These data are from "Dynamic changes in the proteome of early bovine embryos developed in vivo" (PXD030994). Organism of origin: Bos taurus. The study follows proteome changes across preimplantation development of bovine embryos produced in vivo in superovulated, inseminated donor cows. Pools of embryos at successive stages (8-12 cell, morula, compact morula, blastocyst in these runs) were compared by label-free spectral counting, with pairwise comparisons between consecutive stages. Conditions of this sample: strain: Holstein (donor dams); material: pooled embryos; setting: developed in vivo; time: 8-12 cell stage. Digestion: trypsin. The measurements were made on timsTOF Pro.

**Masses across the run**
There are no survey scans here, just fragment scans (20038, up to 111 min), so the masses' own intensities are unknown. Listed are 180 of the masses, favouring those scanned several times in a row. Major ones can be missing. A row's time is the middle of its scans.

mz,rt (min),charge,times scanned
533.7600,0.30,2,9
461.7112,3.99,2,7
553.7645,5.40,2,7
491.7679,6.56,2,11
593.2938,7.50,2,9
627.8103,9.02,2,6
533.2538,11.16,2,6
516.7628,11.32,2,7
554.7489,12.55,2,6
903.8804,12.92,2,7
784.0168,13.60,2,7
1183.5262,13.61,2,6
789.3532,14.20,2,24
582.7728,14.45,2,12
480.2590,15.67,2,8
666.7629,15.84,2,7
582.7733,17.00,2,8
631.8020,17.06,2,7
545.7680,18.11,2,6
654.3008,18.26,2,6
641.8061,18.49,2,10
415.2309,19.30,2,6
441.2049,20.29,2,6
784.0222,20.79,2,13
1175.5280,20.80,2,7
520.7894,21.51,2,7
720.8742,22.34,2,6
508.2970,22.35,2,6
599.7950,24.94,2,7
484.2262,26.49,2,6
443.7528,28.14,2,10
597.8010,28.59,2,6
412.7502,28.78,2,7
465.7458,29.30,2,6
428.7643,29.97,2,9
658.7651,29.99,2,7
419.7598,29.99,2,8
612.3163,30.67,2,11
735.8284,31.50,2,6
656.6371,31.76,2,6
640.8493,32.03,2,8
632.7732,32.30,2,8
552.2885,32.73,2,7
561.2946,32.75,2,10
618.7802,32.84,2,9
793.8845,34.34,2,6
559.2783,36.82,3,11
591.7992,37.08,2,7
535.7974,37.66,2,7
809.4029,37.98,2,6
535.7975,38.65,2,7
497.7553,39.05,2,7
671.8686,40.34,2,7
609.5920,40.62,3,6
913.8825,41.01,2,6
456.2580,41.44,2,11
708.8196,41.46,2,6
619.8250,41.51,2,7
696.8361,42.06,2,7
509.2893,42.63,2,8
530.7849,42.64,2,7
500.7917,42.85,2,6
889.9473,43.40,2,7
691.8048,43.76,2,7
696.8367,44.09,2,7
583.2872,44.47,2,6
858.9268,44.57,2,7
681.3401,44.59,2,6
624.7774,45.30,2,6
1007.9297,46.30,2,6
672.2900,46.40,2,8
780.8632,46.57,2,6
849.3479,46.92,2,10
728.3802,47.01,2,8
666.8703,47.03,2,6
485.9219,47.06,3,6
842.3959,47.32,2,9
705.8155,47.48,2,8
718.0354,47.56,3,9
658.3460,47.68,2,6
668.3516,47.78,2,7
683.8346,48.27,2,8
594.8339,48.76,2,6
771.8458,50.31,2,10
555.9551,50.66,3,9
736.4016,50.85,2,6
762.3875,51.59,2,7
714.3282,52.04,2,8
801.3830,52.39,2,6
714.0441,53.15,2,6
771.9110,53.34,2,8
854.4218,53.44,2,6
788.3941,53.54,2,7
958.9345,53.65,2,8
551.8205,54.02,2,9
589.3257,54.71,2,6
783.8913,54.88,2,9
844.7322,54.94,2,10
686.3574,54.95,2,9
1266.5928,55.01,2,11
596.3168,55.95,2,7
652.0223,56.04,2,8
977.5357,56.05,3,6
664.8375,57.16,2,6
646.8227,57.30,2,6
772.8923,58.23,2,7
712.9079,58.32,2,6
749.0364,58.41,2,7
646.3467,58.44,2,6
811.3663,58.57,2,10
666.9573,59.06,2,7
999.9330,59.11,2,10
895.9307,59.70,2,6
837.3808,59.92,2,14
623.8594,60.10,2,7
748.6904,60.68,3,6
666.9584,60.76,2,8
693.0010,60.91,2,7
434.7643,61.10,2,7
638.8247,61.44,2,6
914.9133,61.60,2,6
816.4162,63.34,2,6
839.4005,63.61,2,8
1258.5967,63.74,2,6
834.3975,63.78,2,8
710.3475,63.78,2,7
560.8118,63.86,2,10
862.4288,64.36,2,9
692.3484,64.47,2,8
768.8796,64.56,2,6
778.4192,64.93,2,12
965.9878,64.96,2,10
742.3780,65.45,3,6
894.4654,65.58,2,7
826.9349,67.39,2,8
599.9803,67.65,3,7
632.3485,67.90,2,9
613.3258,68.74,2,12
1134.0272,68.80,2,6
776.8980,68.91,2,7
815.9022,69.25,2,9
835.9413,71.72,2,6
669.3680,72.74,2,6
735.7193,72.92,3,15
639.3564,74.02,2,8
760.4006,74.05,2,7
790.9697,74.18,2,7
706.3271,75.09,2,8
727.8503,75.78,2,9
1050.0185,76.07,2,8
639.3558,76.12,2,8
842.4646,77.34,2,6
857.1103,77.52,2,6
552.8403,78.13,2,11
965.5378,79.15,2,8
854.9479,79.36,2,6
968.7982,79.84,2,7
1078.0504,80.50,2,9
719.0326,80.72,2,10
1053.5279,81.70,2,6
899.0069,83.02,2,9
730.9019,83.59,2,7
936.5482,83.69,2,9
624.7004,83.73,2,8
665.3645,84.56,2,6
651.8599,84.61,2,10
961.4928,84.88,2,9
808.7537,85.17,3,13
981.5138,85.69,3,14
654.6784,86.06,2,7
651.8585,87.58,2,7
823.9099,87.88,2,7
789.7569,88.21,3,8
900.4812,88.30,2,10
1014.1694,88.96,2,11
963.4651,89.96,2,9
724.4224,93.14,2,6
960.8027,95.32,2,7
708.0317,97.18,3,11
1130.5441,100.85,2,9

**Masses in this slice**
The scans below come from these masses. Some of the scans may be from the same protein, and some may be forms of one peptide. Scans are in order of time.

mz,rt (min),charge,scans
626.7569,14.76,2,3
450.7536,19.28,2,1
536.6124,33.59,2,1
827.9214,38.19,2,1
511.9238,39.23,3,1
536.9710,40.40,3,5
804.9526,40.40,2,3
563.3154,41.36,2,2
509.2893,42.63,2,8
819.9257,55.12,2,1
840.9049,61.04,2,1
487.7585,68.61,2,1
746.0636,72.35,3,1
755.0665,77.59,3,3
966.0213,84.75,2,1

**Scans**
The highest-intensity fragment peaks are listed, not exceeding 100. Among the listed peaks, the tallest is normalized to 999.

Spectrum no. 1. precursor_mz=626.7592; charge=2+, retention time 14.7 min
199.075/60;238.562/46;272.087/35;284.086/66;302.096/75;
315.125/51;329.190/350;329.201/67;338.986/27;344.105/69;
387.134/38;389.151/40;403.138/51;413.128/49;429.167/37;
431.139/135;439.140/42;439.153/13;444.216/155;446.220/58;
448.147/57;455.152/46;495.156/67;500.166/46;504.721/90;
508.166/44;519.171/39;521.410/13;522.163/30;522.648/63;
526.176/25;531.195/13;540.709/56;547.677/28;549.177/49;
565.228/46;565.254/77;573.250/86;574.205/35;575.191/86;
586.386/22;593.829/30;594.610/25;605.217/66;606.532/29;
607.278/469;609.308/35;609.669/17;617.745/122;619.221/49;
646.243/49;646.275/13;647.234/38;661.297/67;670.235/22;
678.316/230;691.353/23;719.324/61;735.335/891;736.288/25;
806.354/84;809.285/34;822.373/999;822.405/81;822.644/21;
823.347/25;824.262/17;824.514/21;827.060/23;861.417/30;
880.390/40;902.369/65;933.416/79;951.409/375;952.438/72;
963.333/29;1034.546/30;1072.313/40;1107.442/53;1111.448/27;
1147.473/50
Matched peaks: {"329.190": "y3", "444.216": "y4", "607.278": "y5", "678.316": "y6", "735.335": "y7", "822.373": "y8", "951.409": "y9", "302.096": "b3", "431.139": "b4", "575.191": "b6", "809.285": "b8", "661.297": "y6-NH3", "284.086": "b3-H2O", "413.128": "b4-H2O", "963.333": "b10-H2O", "617.745": "parent-H2O^2"}
Rank 1: DGEESGAYDGPR 99%

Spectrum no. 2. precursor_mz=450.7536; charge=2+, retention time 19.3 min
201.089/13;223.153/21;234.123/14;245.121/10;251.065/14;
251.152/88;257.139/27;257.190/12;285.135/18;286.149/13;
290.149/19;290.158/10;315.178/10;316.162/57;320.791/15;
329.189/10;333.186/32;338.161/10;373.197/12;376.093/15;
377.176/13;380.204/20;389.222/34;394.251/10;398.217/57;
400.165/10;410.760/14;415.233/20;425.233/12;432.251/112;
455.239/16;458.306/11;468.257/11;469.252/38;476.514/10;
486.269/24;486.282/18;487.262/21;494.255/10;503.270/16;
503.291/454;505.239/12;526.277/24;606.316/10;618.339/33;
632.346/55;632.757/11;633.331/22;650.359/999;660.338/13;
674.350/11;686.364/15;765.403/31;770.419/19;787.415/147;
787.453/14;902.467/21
Matched peaks: {"333.186": "y3", "432.251": "y4", "503.291": "y5", "650.359": "y6", "787.415": "y7", "251.152": "b2", "398.217": "b3", "469.252": "b4", "245.121": "y2-NH3", "315.178": "y3-H2O", "316.162": "y3-NH3", "486.269": "y5-NH3", "632.346": "y6-H2O", "633.331": "y6-NH3", "380.204": "b3-H2O", "223.153": "a2", "257.139": "internal HF-CO", "285.135": "internal HF", "455.239": "internal HFAV"}
Rank 1: LHFAVASR 99%

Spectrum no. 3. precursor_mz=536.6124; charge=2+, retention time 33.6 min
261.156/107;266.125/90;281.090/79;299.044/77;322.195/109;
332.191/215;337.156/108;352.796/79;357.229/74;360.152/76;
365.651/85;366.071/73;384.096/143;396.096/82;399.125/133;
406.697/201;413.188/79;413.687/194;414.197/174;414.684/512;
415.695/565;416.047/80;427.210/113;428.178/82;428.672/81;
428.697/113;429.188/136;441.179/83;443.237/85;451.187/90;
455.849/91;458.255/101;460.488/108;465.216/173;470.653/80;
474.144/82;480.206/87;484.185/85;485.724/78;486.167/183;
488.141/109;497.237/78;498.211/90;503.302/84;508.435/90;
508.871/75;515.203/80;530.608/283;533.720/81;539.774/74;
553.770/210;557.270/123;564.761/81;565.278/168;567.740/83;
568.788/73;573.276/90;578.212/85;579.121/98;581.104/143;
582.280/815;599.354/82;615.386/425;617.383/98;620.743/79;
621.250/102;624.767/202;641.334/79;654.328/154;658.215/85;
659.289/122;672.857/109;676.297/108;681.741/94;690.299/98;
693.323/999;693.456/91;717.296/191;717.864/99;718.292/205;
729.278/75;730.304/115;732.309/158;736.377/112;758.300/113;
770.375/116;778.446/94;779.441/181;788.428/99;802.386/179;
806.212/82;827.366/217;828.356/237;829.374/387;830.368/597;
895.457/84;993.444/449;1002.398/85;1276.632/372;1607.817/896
Matched peaks: no ion series assigned
Rank 1: no peptide assigned

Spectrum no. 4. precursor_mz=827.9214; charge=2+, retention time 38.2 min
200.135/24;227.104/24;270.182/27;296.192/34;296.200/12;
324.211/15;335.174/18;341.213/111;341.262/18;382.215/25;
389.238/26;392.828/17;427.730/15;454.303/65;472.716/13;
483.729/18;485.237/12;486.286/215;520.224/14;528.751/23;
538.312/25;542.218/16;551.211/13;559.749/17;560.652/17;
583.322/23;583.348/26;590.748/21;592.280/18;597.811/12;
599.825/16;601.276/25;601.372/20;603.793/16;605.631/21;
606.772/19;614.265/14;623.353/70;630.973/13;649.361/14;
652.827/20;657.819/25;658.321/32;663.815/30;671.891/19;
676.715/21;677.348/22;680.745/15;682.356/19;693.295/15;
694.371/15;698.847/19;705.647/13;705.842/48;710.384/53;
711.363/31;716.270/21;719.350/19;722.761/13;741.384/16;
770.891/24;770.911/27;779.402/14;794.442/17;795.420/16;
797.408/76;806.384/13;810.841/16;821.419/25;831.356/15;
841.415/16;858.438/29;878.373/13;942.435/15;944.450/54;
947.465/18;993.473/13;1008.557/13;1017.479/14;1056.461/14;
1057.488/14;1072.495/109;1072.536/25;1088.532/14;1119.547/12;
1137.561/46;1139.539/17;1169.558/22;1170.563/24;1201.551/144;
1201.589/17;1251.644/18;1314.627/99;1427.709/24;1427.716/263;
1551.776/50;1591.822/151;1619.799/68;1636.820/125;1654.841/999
Matched peaks: {"389.238": "y3", "486.286": "y4", "623.353": "y5", "710.384": "y6", "797.408": "y7", "944.450": "y8", "1072.495": "y9", "1201.551": "y10", "601.276": "y10^2", "1314.627": "y11", "657.819": "y11^2", "1427.716": "y12", "770.911": "y13^2", "341.213": "b3", "454.303": "b4", "583.348": "b5", "858.438": "b7", "1169.558": "b10", "779.402": "y7-H2O", "592.280": "y10-H2O^2", "705.842": "y12-NH3^2", "694.371": "b6-NH3", "794.442": "b7-CH4SO", "841.415": "b7-NH3", "1654.841": "parent", "658.321": "y11^2 M+1", "1170.563": "b10 M+1"}
Rank 1: NLLLEQM(ox)SSHPEIK 99%

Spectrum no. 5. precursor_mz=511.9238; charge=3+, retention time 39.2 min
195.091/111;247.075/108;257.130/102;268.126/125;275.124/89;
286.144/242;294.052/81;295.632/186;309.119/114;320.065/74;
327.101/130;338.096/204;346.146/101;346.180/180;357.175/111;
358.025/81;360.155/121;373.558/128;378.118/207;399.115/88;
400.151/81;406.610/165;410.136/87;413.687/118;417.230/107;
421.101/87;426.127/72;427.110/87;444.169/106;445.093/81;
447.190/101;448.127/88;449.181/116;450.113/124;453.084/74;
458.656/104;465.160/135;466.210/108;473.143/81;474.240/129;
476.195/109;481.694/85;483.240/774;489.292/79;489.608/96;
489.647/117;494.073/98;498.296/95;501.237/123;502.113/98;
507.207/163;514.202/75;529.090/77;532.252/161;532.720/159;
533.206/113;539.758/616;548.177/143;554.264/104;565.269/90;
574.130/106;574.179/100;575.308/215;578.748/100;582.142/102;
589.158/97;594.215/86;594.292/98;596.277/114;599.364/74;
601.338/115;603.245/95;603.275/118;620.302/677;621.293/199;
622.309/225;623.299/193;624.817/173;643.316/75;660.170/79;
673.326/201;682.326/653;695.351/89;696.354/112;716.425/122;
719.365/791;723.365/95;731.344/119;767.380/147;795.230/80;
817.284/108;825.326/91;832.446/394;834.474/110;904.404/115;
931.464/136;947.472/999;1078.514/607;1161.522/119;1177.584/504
Matched peaks: {"346.180": "y3", "483.240": "y4", "620.302": "y5", "719.365": "y6", "832.446": "y7", "947.472": "y8", "474.240": "y8^2", "1078.514": "y9", "539.758": "y9^2", "1177.584": "y10", "624.817": "y11^2", "682.326": "y12^2", "357.175": "b4", "623.299": "b12^2", "466.210": "y4-NH3", "603.275": "y5-NH3", "673.326": "y12-H2O^2", "268.126": "b3-H2O", "767.380": "parent^2", "247.075": "internal MD", "275.124": "internal HH", "360.155": "internal MDL"}
Rank 1: AVDAVMDLVHHGNR 99%

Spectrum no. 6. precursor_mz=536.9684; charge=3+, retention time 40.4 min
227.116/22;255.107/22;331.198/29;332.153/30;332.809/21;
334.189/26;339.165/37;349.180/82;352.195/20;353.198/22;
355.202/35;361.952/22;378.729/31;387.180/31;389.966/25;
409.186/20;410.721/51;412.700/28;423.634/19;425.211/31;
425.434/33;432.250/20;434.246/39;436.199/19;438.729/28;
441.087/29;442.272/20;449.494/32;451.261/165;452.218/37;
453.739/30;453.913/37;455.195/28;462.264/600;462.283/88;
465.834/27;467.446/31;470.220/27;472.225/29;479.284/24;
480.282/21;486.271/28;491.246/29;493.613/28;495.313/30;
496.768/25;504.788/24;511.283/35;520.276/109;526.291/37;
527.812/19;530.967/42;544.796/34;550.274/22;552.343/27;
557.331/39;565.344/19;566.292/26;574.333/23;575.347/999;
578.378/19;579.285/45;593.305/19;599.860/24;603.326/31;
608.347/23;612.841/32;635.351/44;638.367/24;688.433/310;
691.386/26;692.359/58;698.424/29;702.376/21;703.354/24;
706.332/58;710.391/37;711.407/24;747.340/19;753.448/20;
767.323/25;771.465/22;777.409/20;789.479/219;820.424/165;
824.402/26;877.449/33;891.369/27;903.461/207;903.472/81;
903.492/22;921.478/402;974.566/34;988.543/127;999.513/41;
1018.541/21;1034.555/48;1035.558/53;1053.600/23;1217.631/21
Matched peaks: {"349.180": "y3", "462.264": "y4", "575.347": "y5", "688.433": "y6", "789.479": "y7", "974.566": "y9", "352.195": "b3", "451.261": "b4", "635.351": "b6", "692.359": "b7", "820.424": "b8", "410.721": "b8^2", "921.478": "b9", "1034.555": "b10", "574.333": "b11^2", "332.153": "y3-NH3", "557.331": "y5-H2O", "771.465": "y7-H2O", "1053.600": "y10-H2O", "334.189": "b3-H2O", "520.276": "b5-H2O", "903.472": "b9-H2O", "530.967": "parent-H2O^3", "425.211": "internal THVS", "1035.558": "b10 M+1"}
Rank 1: LTHVSPGQTIILSSR 99%

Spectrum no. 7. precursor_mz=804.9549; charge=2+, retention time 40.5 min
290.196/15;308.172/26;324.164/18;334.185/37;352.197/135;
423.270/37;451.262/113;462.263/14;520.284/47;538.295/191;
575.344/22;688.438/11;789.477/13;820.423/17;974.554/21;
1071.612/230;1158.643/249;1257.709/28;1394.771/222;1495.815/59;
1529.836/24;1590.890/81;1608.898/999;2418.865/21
Same neutral mass as scan 6, in a different charge state and at about the same time. Recurring here: that scan's b3, b4, b8, y4, y5, y6, y7 and y9.
Matched peaks: {"462.263": "y4", "575.344": "y5", "688.438": "y6", "789.477": "y7", "974.554": "y9", "1071.612": "y10", "1158.643": "y11", "1257.709": "y12", "1394.771": "y13", "1495.815": "y14", "352.197": "b3", "451.262": "b4", "538.295": "b5", "820.423": "b8", "334.185": "b3-H2O", "520.284": "b5-H2O", "423.270": "a4", "1608.898": "parent", "324.164": "internal HVS"}
Rank 1: LTHVSPGQTIILSSR 99%

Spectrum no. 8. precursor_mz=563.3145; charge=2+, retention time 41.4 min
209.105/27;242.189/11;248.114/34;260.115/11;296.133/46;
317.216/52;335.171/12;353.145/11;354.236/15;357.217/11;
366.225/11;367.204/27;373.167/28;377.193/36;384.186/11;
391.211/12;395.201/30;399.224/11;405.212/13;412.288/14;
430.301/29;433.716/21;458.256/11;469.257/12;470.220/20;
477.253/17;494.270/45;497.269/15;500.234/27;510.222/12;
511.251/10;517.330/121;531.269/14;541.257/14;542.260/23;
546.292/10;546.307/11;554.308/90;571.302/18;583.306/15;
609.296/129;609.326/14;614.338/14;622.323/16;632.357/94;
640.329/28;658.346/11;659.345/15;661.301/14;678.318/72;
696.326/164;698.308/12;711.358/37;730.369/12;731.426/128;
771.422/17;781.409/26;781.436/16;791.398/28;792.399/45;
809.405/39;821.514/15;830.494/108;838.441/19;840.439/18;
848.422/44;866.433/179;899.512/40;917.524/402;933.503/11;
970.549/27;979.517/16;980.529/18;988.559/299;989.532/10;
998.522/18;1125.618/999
Matched peaks: {"317.216": "y3", "430.301": "y4", "517.330": "y5", "632.357": "y6", "731.426": "y7", "830.494": "y8", "917.524": "y9", "988.559": "y10", "209.105": "b2", "296.133": "b3", "395.201": "b4", "494.270": "b5", "609.296": "b6", "696.326": "b7", "809.405": "b8", "405.212": "b8^2", "866.433": "b9", "433.716": "b9^2", "979.517": "b10", "412.288": "y4-H2O", "899.512": "y9-H2O", "970.549": "y10-H2O", "377.193": "b4-H2O", "678.318": "b7-H2O", "791.398": "b8-H2O", "848.422": "b9-H2O", "367.204": "a4", "838.441": "a9", "554.308": "parent-H2O^2", "1125.618": "parent", "373.167": "internal DSLG", "980.529": "b10 M+1"}
Rank 1: HASVVDSLGLK 99%

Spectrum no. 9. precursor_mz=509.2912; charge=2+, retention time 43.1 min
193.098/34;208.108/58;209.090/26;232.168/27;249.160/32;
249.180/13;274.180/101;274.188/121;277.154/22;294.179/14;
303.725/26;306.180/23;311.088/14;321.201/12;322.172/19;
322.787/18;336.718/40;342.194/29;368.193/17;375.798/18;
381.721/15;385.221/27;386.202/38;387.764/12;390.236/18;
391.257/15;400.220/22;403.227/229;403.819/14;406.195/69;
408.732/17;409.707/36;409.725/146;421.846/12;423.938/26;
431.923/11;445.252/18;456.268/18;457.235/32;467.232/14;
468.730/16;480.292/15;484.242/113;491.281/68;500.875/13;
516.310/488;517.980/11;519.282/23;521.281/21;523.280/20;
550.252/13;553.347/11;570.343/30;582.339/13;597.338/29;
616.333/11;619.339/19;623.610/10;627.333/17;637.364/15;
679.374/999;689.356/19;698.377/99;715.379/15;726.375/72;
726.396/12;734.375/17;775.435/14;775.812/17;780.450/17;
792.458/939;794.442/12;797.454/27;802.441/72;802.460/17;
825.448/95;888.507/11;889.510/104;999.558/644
Matched peaks: {"274.188": "y2", "403.227": "y3", "516.310": "y4", "679.374": "y5", "792.458": "y6", "889.510": "y7", "385.221": "y3-H2O", "386.202": "y3-NH3", "775.435": "y6-NH3", "208.108": "b2-H2O", "209.090": "b2-NH3", "322.172": "b3-NH3", "597.338": "b5-H2O", "726.375": "b6-H2O", "825.448": "b7-H2O", "249.160": "internal IY-CO", "277.154": "internal IY", "390.236": "internal IYL", "406.195": "internal YLE", "519.282": "internal IYLE", "616.333": "internal PIYLE"}
Rank 1: QPIYLEVR 99%

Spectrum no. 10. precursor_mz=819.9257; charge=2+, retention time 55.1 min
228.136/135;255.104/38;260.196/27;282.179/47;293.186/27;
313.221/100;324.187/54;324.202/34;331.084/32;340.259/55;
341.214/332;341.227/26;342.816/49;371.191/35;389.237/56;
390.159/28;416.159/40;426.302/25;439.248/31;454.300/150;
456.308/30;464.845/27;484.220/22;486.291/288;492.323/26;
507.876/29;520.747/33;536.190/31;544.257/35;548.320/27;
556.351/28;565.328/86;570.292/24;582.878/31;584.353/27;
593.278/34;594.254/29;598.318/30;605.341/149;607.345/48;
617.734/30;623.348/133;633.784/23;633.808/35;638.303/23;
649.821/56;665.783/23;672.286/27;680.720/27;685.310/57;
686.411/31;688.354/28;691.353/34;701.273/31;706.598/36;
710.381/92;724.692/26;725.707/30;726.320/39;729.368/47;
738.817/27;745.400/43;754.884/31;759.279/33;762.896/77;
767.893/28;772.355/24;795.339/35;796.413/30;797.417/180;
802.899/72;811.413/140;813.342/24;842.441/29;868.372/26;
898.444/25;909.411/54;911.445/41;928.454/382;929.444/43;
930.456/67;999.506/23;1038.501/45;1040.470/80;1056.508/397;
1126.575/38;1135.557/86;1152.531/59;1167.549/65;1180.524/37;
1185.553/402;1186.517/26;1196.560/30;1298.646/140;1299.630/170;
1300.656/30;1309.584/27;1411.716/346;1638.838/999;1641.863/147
Against scan 4, this peptide measures about 15.99 Da lighter. Recurring here: scan 4's b3, b4, y3, y4, y5, y6 and y7. Shifted by that mass, divided by the ion's charge: that scan's b7 to 842.441, y8 to 928.454, y9 to 1056.508, y10 to 1185.553, y10^2 to 593.278.
Matched peaks: {"260.196": "y2", "389.237": "y3", "486.291": "y4", "623.348": "y5", "710.381": "y6", "797.417": "y7", "928.454": "y8", "1056.508": "y9", "1185.553": "y10", "593.278": "y10^2", "1298.646": "y11", "649.821": "y11^2", "1411.716": "y12", "762.896": "y13^2", "228.136": "b2", "341.214": "b3", "454.300": "b4", "842.441": "b7", "605.341": "y5-H2O", "1038.501": "y9-H2O", "1167.549": "y10-H2O", "324.187": "b3-NH3", "565.328": "b5-H2O", "1135.557": "b10-H2O", "313.221": "a3", "811.413": "parent-NH3^2", "1638.838": "parent", "340.259": "internal LLL", "371.191": "internal LEQ"}
Rank 1: NLLLEQMSSHPEIK 99%

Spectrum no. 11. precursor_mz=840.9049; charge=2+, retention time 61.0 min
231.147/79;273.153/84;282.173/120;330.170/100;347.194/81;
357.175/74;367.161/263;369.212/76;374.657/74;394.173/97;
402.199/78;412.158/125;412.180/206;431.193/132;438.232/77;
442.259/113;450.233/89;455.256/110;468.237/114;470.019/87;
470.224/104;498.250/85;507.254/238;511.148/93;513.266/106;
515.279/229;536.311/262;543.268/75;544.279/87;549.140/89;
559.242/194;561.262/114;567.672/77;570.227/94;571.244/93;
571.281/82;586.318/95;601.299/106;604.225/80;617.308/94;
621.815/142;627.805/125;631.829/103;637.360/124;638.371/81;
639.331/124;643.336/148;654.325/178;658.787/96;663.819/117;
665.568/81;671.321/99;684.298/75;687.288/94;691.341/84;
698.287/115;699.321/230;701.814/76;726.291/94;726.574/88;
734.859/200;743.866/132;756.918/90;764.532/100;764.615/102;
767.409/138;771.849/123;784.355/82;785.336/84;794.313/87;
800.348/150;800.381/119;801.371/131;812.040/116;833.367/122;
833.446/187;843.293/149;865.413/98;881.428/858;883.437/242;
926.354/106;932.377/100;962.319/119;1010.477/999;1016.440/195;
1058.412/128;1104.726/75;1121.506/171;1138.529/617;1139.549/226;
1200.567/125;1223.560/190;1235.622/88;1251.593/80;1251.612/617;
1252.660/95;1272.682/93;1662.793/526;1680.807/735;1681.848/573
Matched peaks: {"536.311": "y4", "637.360": "y5", "881.428": "y7", "1010.477": "y8", "1138.529": "y9", "1251.612": "y10", "543.268": "b6", "671.321": "b7", "800.381": "b8", "1121.506": "y9-NH3", "561.262": "y9-NH3^2", "617.308": "y10-H2O^2", "412.180": "b5-H2O", "515.279": "a6", "643.336": "a7"}
Rank 1: GGVSELQEDETFTLR 90%

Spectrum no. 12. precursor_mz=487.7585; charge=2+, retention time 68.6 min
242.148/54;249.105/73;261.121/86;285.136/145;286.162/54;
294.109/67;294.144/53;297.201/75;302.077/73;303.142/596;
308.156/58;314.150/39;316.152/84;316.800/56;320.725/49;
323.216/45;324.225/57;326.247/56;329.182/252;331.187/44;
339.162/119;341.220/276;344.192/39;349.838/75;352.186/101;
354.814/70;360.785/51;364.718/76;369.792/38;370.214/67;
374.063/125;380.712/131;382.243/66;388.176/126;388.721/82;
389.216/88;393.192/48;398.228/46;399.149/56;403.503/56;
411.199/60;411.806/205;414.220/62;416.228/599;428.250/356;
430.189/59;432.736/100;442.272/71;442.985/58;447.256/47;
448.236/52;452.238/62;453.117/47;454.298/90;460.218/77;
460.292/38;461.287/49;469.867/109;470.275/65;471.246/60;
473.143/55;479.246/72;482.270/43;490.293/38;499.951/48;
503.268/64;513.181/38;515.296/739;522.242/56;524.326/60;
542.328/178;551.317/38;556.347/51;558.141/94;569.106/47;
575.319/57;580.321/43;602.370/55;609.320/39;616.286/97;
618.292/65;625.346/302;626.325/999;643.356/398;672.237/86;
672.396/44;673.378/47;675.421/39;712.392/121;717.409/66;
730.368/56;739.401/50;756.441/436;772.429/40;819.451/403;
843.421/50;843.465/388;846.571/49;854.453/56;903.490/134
Matched peaks: {"303.142": "y2", "416.228": "y3", "515.296": "y4", "643.356": "y5", "756.441": "y6", "843.465": "y7", "460.218": "b4", "819.451": "b7", "285.136": "y2-H2O", "626.325": "y5-NH3", "739.401": "y6-NH3", "370.214": "y6-NH3^2", "314.150": "b3-H2O", "479.246": "parent-NH3^2", "242.148": "internal IQ", "329.182": "internal SIQ", "341.220": "internal IQV", "428.250": "internal SIQV", "454.298": "internal IQVL"}
Rank 1: MSIQVLFH 99%

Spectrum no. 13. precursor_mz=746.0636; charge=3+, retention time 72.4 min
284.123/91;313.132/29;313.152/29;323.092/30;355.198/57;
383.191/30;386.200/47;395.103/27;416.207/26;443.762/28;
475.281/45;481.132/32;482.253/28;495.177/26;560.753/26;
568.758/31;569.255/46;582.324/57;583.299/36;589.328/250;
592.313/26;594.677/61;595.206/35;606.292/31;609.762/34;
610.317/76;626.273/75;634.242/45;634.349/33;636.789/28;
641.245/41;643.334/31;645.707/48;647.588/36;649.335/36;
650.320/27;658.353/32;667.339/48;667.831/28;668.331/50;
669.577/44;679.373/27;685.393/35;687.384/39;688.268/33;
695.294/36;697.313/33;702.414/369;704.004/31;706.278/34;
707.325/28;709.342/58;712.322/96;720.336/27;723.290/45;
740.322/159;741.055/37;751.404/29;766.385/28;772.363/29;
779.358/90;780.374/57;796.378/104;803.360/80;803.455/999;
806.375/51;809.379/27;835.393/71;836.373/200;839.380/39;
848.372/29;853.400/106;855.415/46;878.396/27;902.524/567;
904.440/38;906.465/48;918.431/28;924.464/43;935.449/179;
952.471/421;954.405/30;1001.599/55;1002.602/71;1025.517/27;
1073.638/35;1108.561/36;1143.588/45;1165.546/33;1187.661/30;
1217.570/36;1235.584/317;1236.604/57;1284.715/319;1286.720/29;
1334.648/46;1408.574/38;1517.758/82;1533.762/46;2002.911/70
Matched peaks: {"475.281": "y4", "589.328": "y5", "702.414": "y6", "803.455": "y7", "902.524": "y8", "1001.599": "y9", "1187.661": "y11", "1284.715": "y12", "610.317": "b6", "667.339": "b7", "796.378": "b8", "853.400": "b9", "952.471": "b10", "1235.584": "b13", "1334.648": "b14", "685.393": "y6-NH3", "634.349": "y12-NH3^2", "592.313": "b6-H2O", "649.335": "b7-H2O", "650.320": "b7-NH3", "779.358": "b8-NH3", "835.393": "b9-H2O", "836.373": "b9-NH3", "935.449": "b10-NH3", "1217.570": "b13-H2O", "1517.758": "b16-NH3", "582.324": "a6", "284.123": "internal GPE", "383.191": "internal EGVP", "569.255": "internal PEGEGV"}
Rank 1: VLNGPEGEGVPDAVVTLNSQIK 99%

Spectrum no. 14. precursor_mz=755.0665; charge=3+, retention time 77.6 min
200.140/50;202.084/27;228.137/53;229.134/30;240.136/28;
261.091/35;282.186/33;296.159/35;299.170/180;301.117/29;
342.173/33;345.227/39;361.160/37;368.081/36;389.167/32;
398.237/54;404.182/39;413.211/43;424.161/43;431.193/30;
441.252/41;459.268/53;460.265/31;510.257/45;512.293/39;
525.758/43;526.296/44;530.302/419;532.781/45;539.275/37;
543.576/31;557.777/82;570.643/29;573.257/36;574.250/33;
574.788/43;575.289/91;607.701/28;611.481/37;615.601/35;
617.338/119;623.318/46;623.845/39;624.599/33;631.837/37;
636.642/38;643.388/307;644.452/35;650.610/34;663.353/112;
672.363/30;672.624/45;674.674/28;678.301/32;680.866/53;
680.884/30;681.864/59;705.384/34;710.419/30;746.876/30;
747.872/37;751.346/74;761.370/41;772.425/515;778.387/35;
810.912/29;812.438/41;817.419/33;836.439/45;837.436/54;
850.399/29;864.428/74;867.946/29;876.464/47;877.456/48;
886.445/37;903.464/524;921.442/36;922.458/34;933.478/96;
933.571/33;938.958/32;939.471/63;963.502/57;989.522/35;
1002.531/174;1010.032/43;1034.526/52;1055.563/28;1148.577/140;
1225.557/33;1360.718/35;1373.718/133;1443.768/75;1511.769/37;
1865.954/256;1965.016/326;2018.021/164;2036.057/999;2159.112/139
Matched peaks: {"345.227": "y3", "459.268": "y4", "530.302": "y5", "643.388": "y6", "772.425": "y7", "903.464": "y8", "1002.531": "y9", "1373.718": "y13", "812.438": "y15^2", "876.464": "y16^2", "1865.954": "y17", "933.478": "y17^2", "1965.016": "y18", "2036.057": "y19", "228.137": "b2", "299.170": "b3", "398.237": "b4", "512.293": "b5", "1148.577": "b11", "574.788": "b11^2", "1360.718": "b13", "680.866": "b13^2", "810.912": "b15^2", "441.252": "y4-H2O", "886.445": "y8-NH3", "746.876": "y14-H2O^2", "867.946": "y16-NH3^2", "2018.021": "y19-H2O", "1010.032": "y19-NH3^2", "623.318": "b6-NH3", "672.363": "b13-NH3^2", "200.140": "a2", "261.091": "internal ME", "342.173": "internal VNQ", "413.211": "internal AVNQ"}
Rank 1: NIAVNQLHNSGIVMEIANGLR 99%

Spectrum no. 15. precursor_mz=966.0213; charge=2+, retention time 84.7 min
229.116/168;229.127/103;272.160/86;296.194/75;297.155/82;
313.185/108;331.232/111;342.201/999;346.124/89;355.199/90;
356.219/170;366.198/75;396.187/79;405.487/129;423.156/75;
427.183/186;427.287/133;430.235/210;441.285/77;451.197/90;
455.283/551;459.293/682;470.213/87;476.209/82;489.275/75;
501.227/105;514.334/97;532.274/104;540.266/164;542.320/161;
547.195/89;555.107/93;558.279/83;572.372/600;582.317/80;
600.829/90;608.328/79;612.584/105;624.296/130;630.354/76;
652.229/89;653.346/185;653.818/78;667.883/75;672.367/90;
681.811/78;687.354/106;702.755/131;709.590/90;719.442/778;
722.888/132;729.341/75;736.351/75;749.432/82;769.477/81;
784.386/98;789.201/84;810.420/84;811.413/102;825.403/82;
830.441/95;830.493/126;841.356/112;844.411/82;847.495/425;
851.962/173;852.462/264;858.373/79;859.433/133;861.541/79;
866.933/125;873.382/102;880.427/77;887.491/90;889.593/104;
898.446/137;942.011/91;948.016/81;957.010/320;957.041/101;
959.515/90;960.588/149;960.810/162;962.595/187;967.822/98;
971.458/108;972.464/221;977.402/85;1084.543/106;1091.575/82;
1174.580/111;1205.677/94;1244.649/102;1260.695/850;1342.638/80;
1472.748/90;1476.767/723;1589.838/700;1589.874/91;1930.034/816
Matched peaks: {"331.232": "y3", "459.293": "y4", "572.372": "y5", "719.442": "y6", "847.495": "y7", "960.588": "y8", "1260.695": "y11", "1476.767": "y13", "1589.838": "y14", "851.962": "y15^2", "229.116": "b2", "342.201": "b3", "455.283": "b4", "542.320": "b5", "971.458": "b9", "1084.543": "b10", "1472.748": "b13", "653.346": "b6-H2O", "825.403": "b8-NH3", "1342.638": "b12-NH3", "427.287": "a4", "957.010": "parent-H2O^2", "313.185": "internal QLA", "852.462": "y15^2 M+1"}
Rank 1: VEILSEGNELQFIQLAK 99%

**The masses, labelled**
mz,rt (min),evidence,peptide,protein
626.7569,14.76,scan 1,DGEESGAYDGPR,PDIA3
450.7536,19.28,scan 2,LHFAVASR,PDIA3
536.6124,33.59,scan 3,unknown,-
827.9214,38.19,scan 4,NLLLEQM(ox)SSHPEIK,NDUFAF4
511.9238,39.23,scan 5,AVDAVMDLVHHGNR,CARS2
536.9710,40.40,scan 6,LTHVSPGQTIILSSR,ZP2
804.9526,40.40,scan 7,LTHVSPGQTIILSSR,ZP2
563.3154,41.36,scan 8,HASVVDSLGLK,ZP2
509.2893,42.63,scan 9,QPIYLEVR,ZP2
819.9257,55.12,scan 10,NLLLEQMSSHPEIK,NDUFAF4
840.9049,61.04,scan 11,GGVSELQEDETFTLR,LLGL2
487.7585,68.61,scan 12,MSIQVLFH,ZP2
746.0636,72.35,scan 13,VLNGPEGEGVPDAVVTLNSQIK,Uncharacterized protein (F1MF76)
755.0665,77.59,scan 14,NIAVNQLHNSGIVMEIANGLR,ZP2
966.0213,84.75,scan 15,VEILSEGNELQFIQLAK,RACGAP1

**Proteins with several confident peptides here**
- Scans 1 and 2: 2 peptides of Protein disulfide-isomerase A3 (PDIA3, P38657). These scans cover residues 108-119 and 297-304 of its 505 residues.
- Scans 6, 7, 8, 9, 12 and 14: 5 peptides of Zona pellucida sperm-binding protein 2 (ZP2, Q9BH10). These scans cover residues 70-80, 211-218, 239-253, 288-308 and 517-524 of its 713 residues.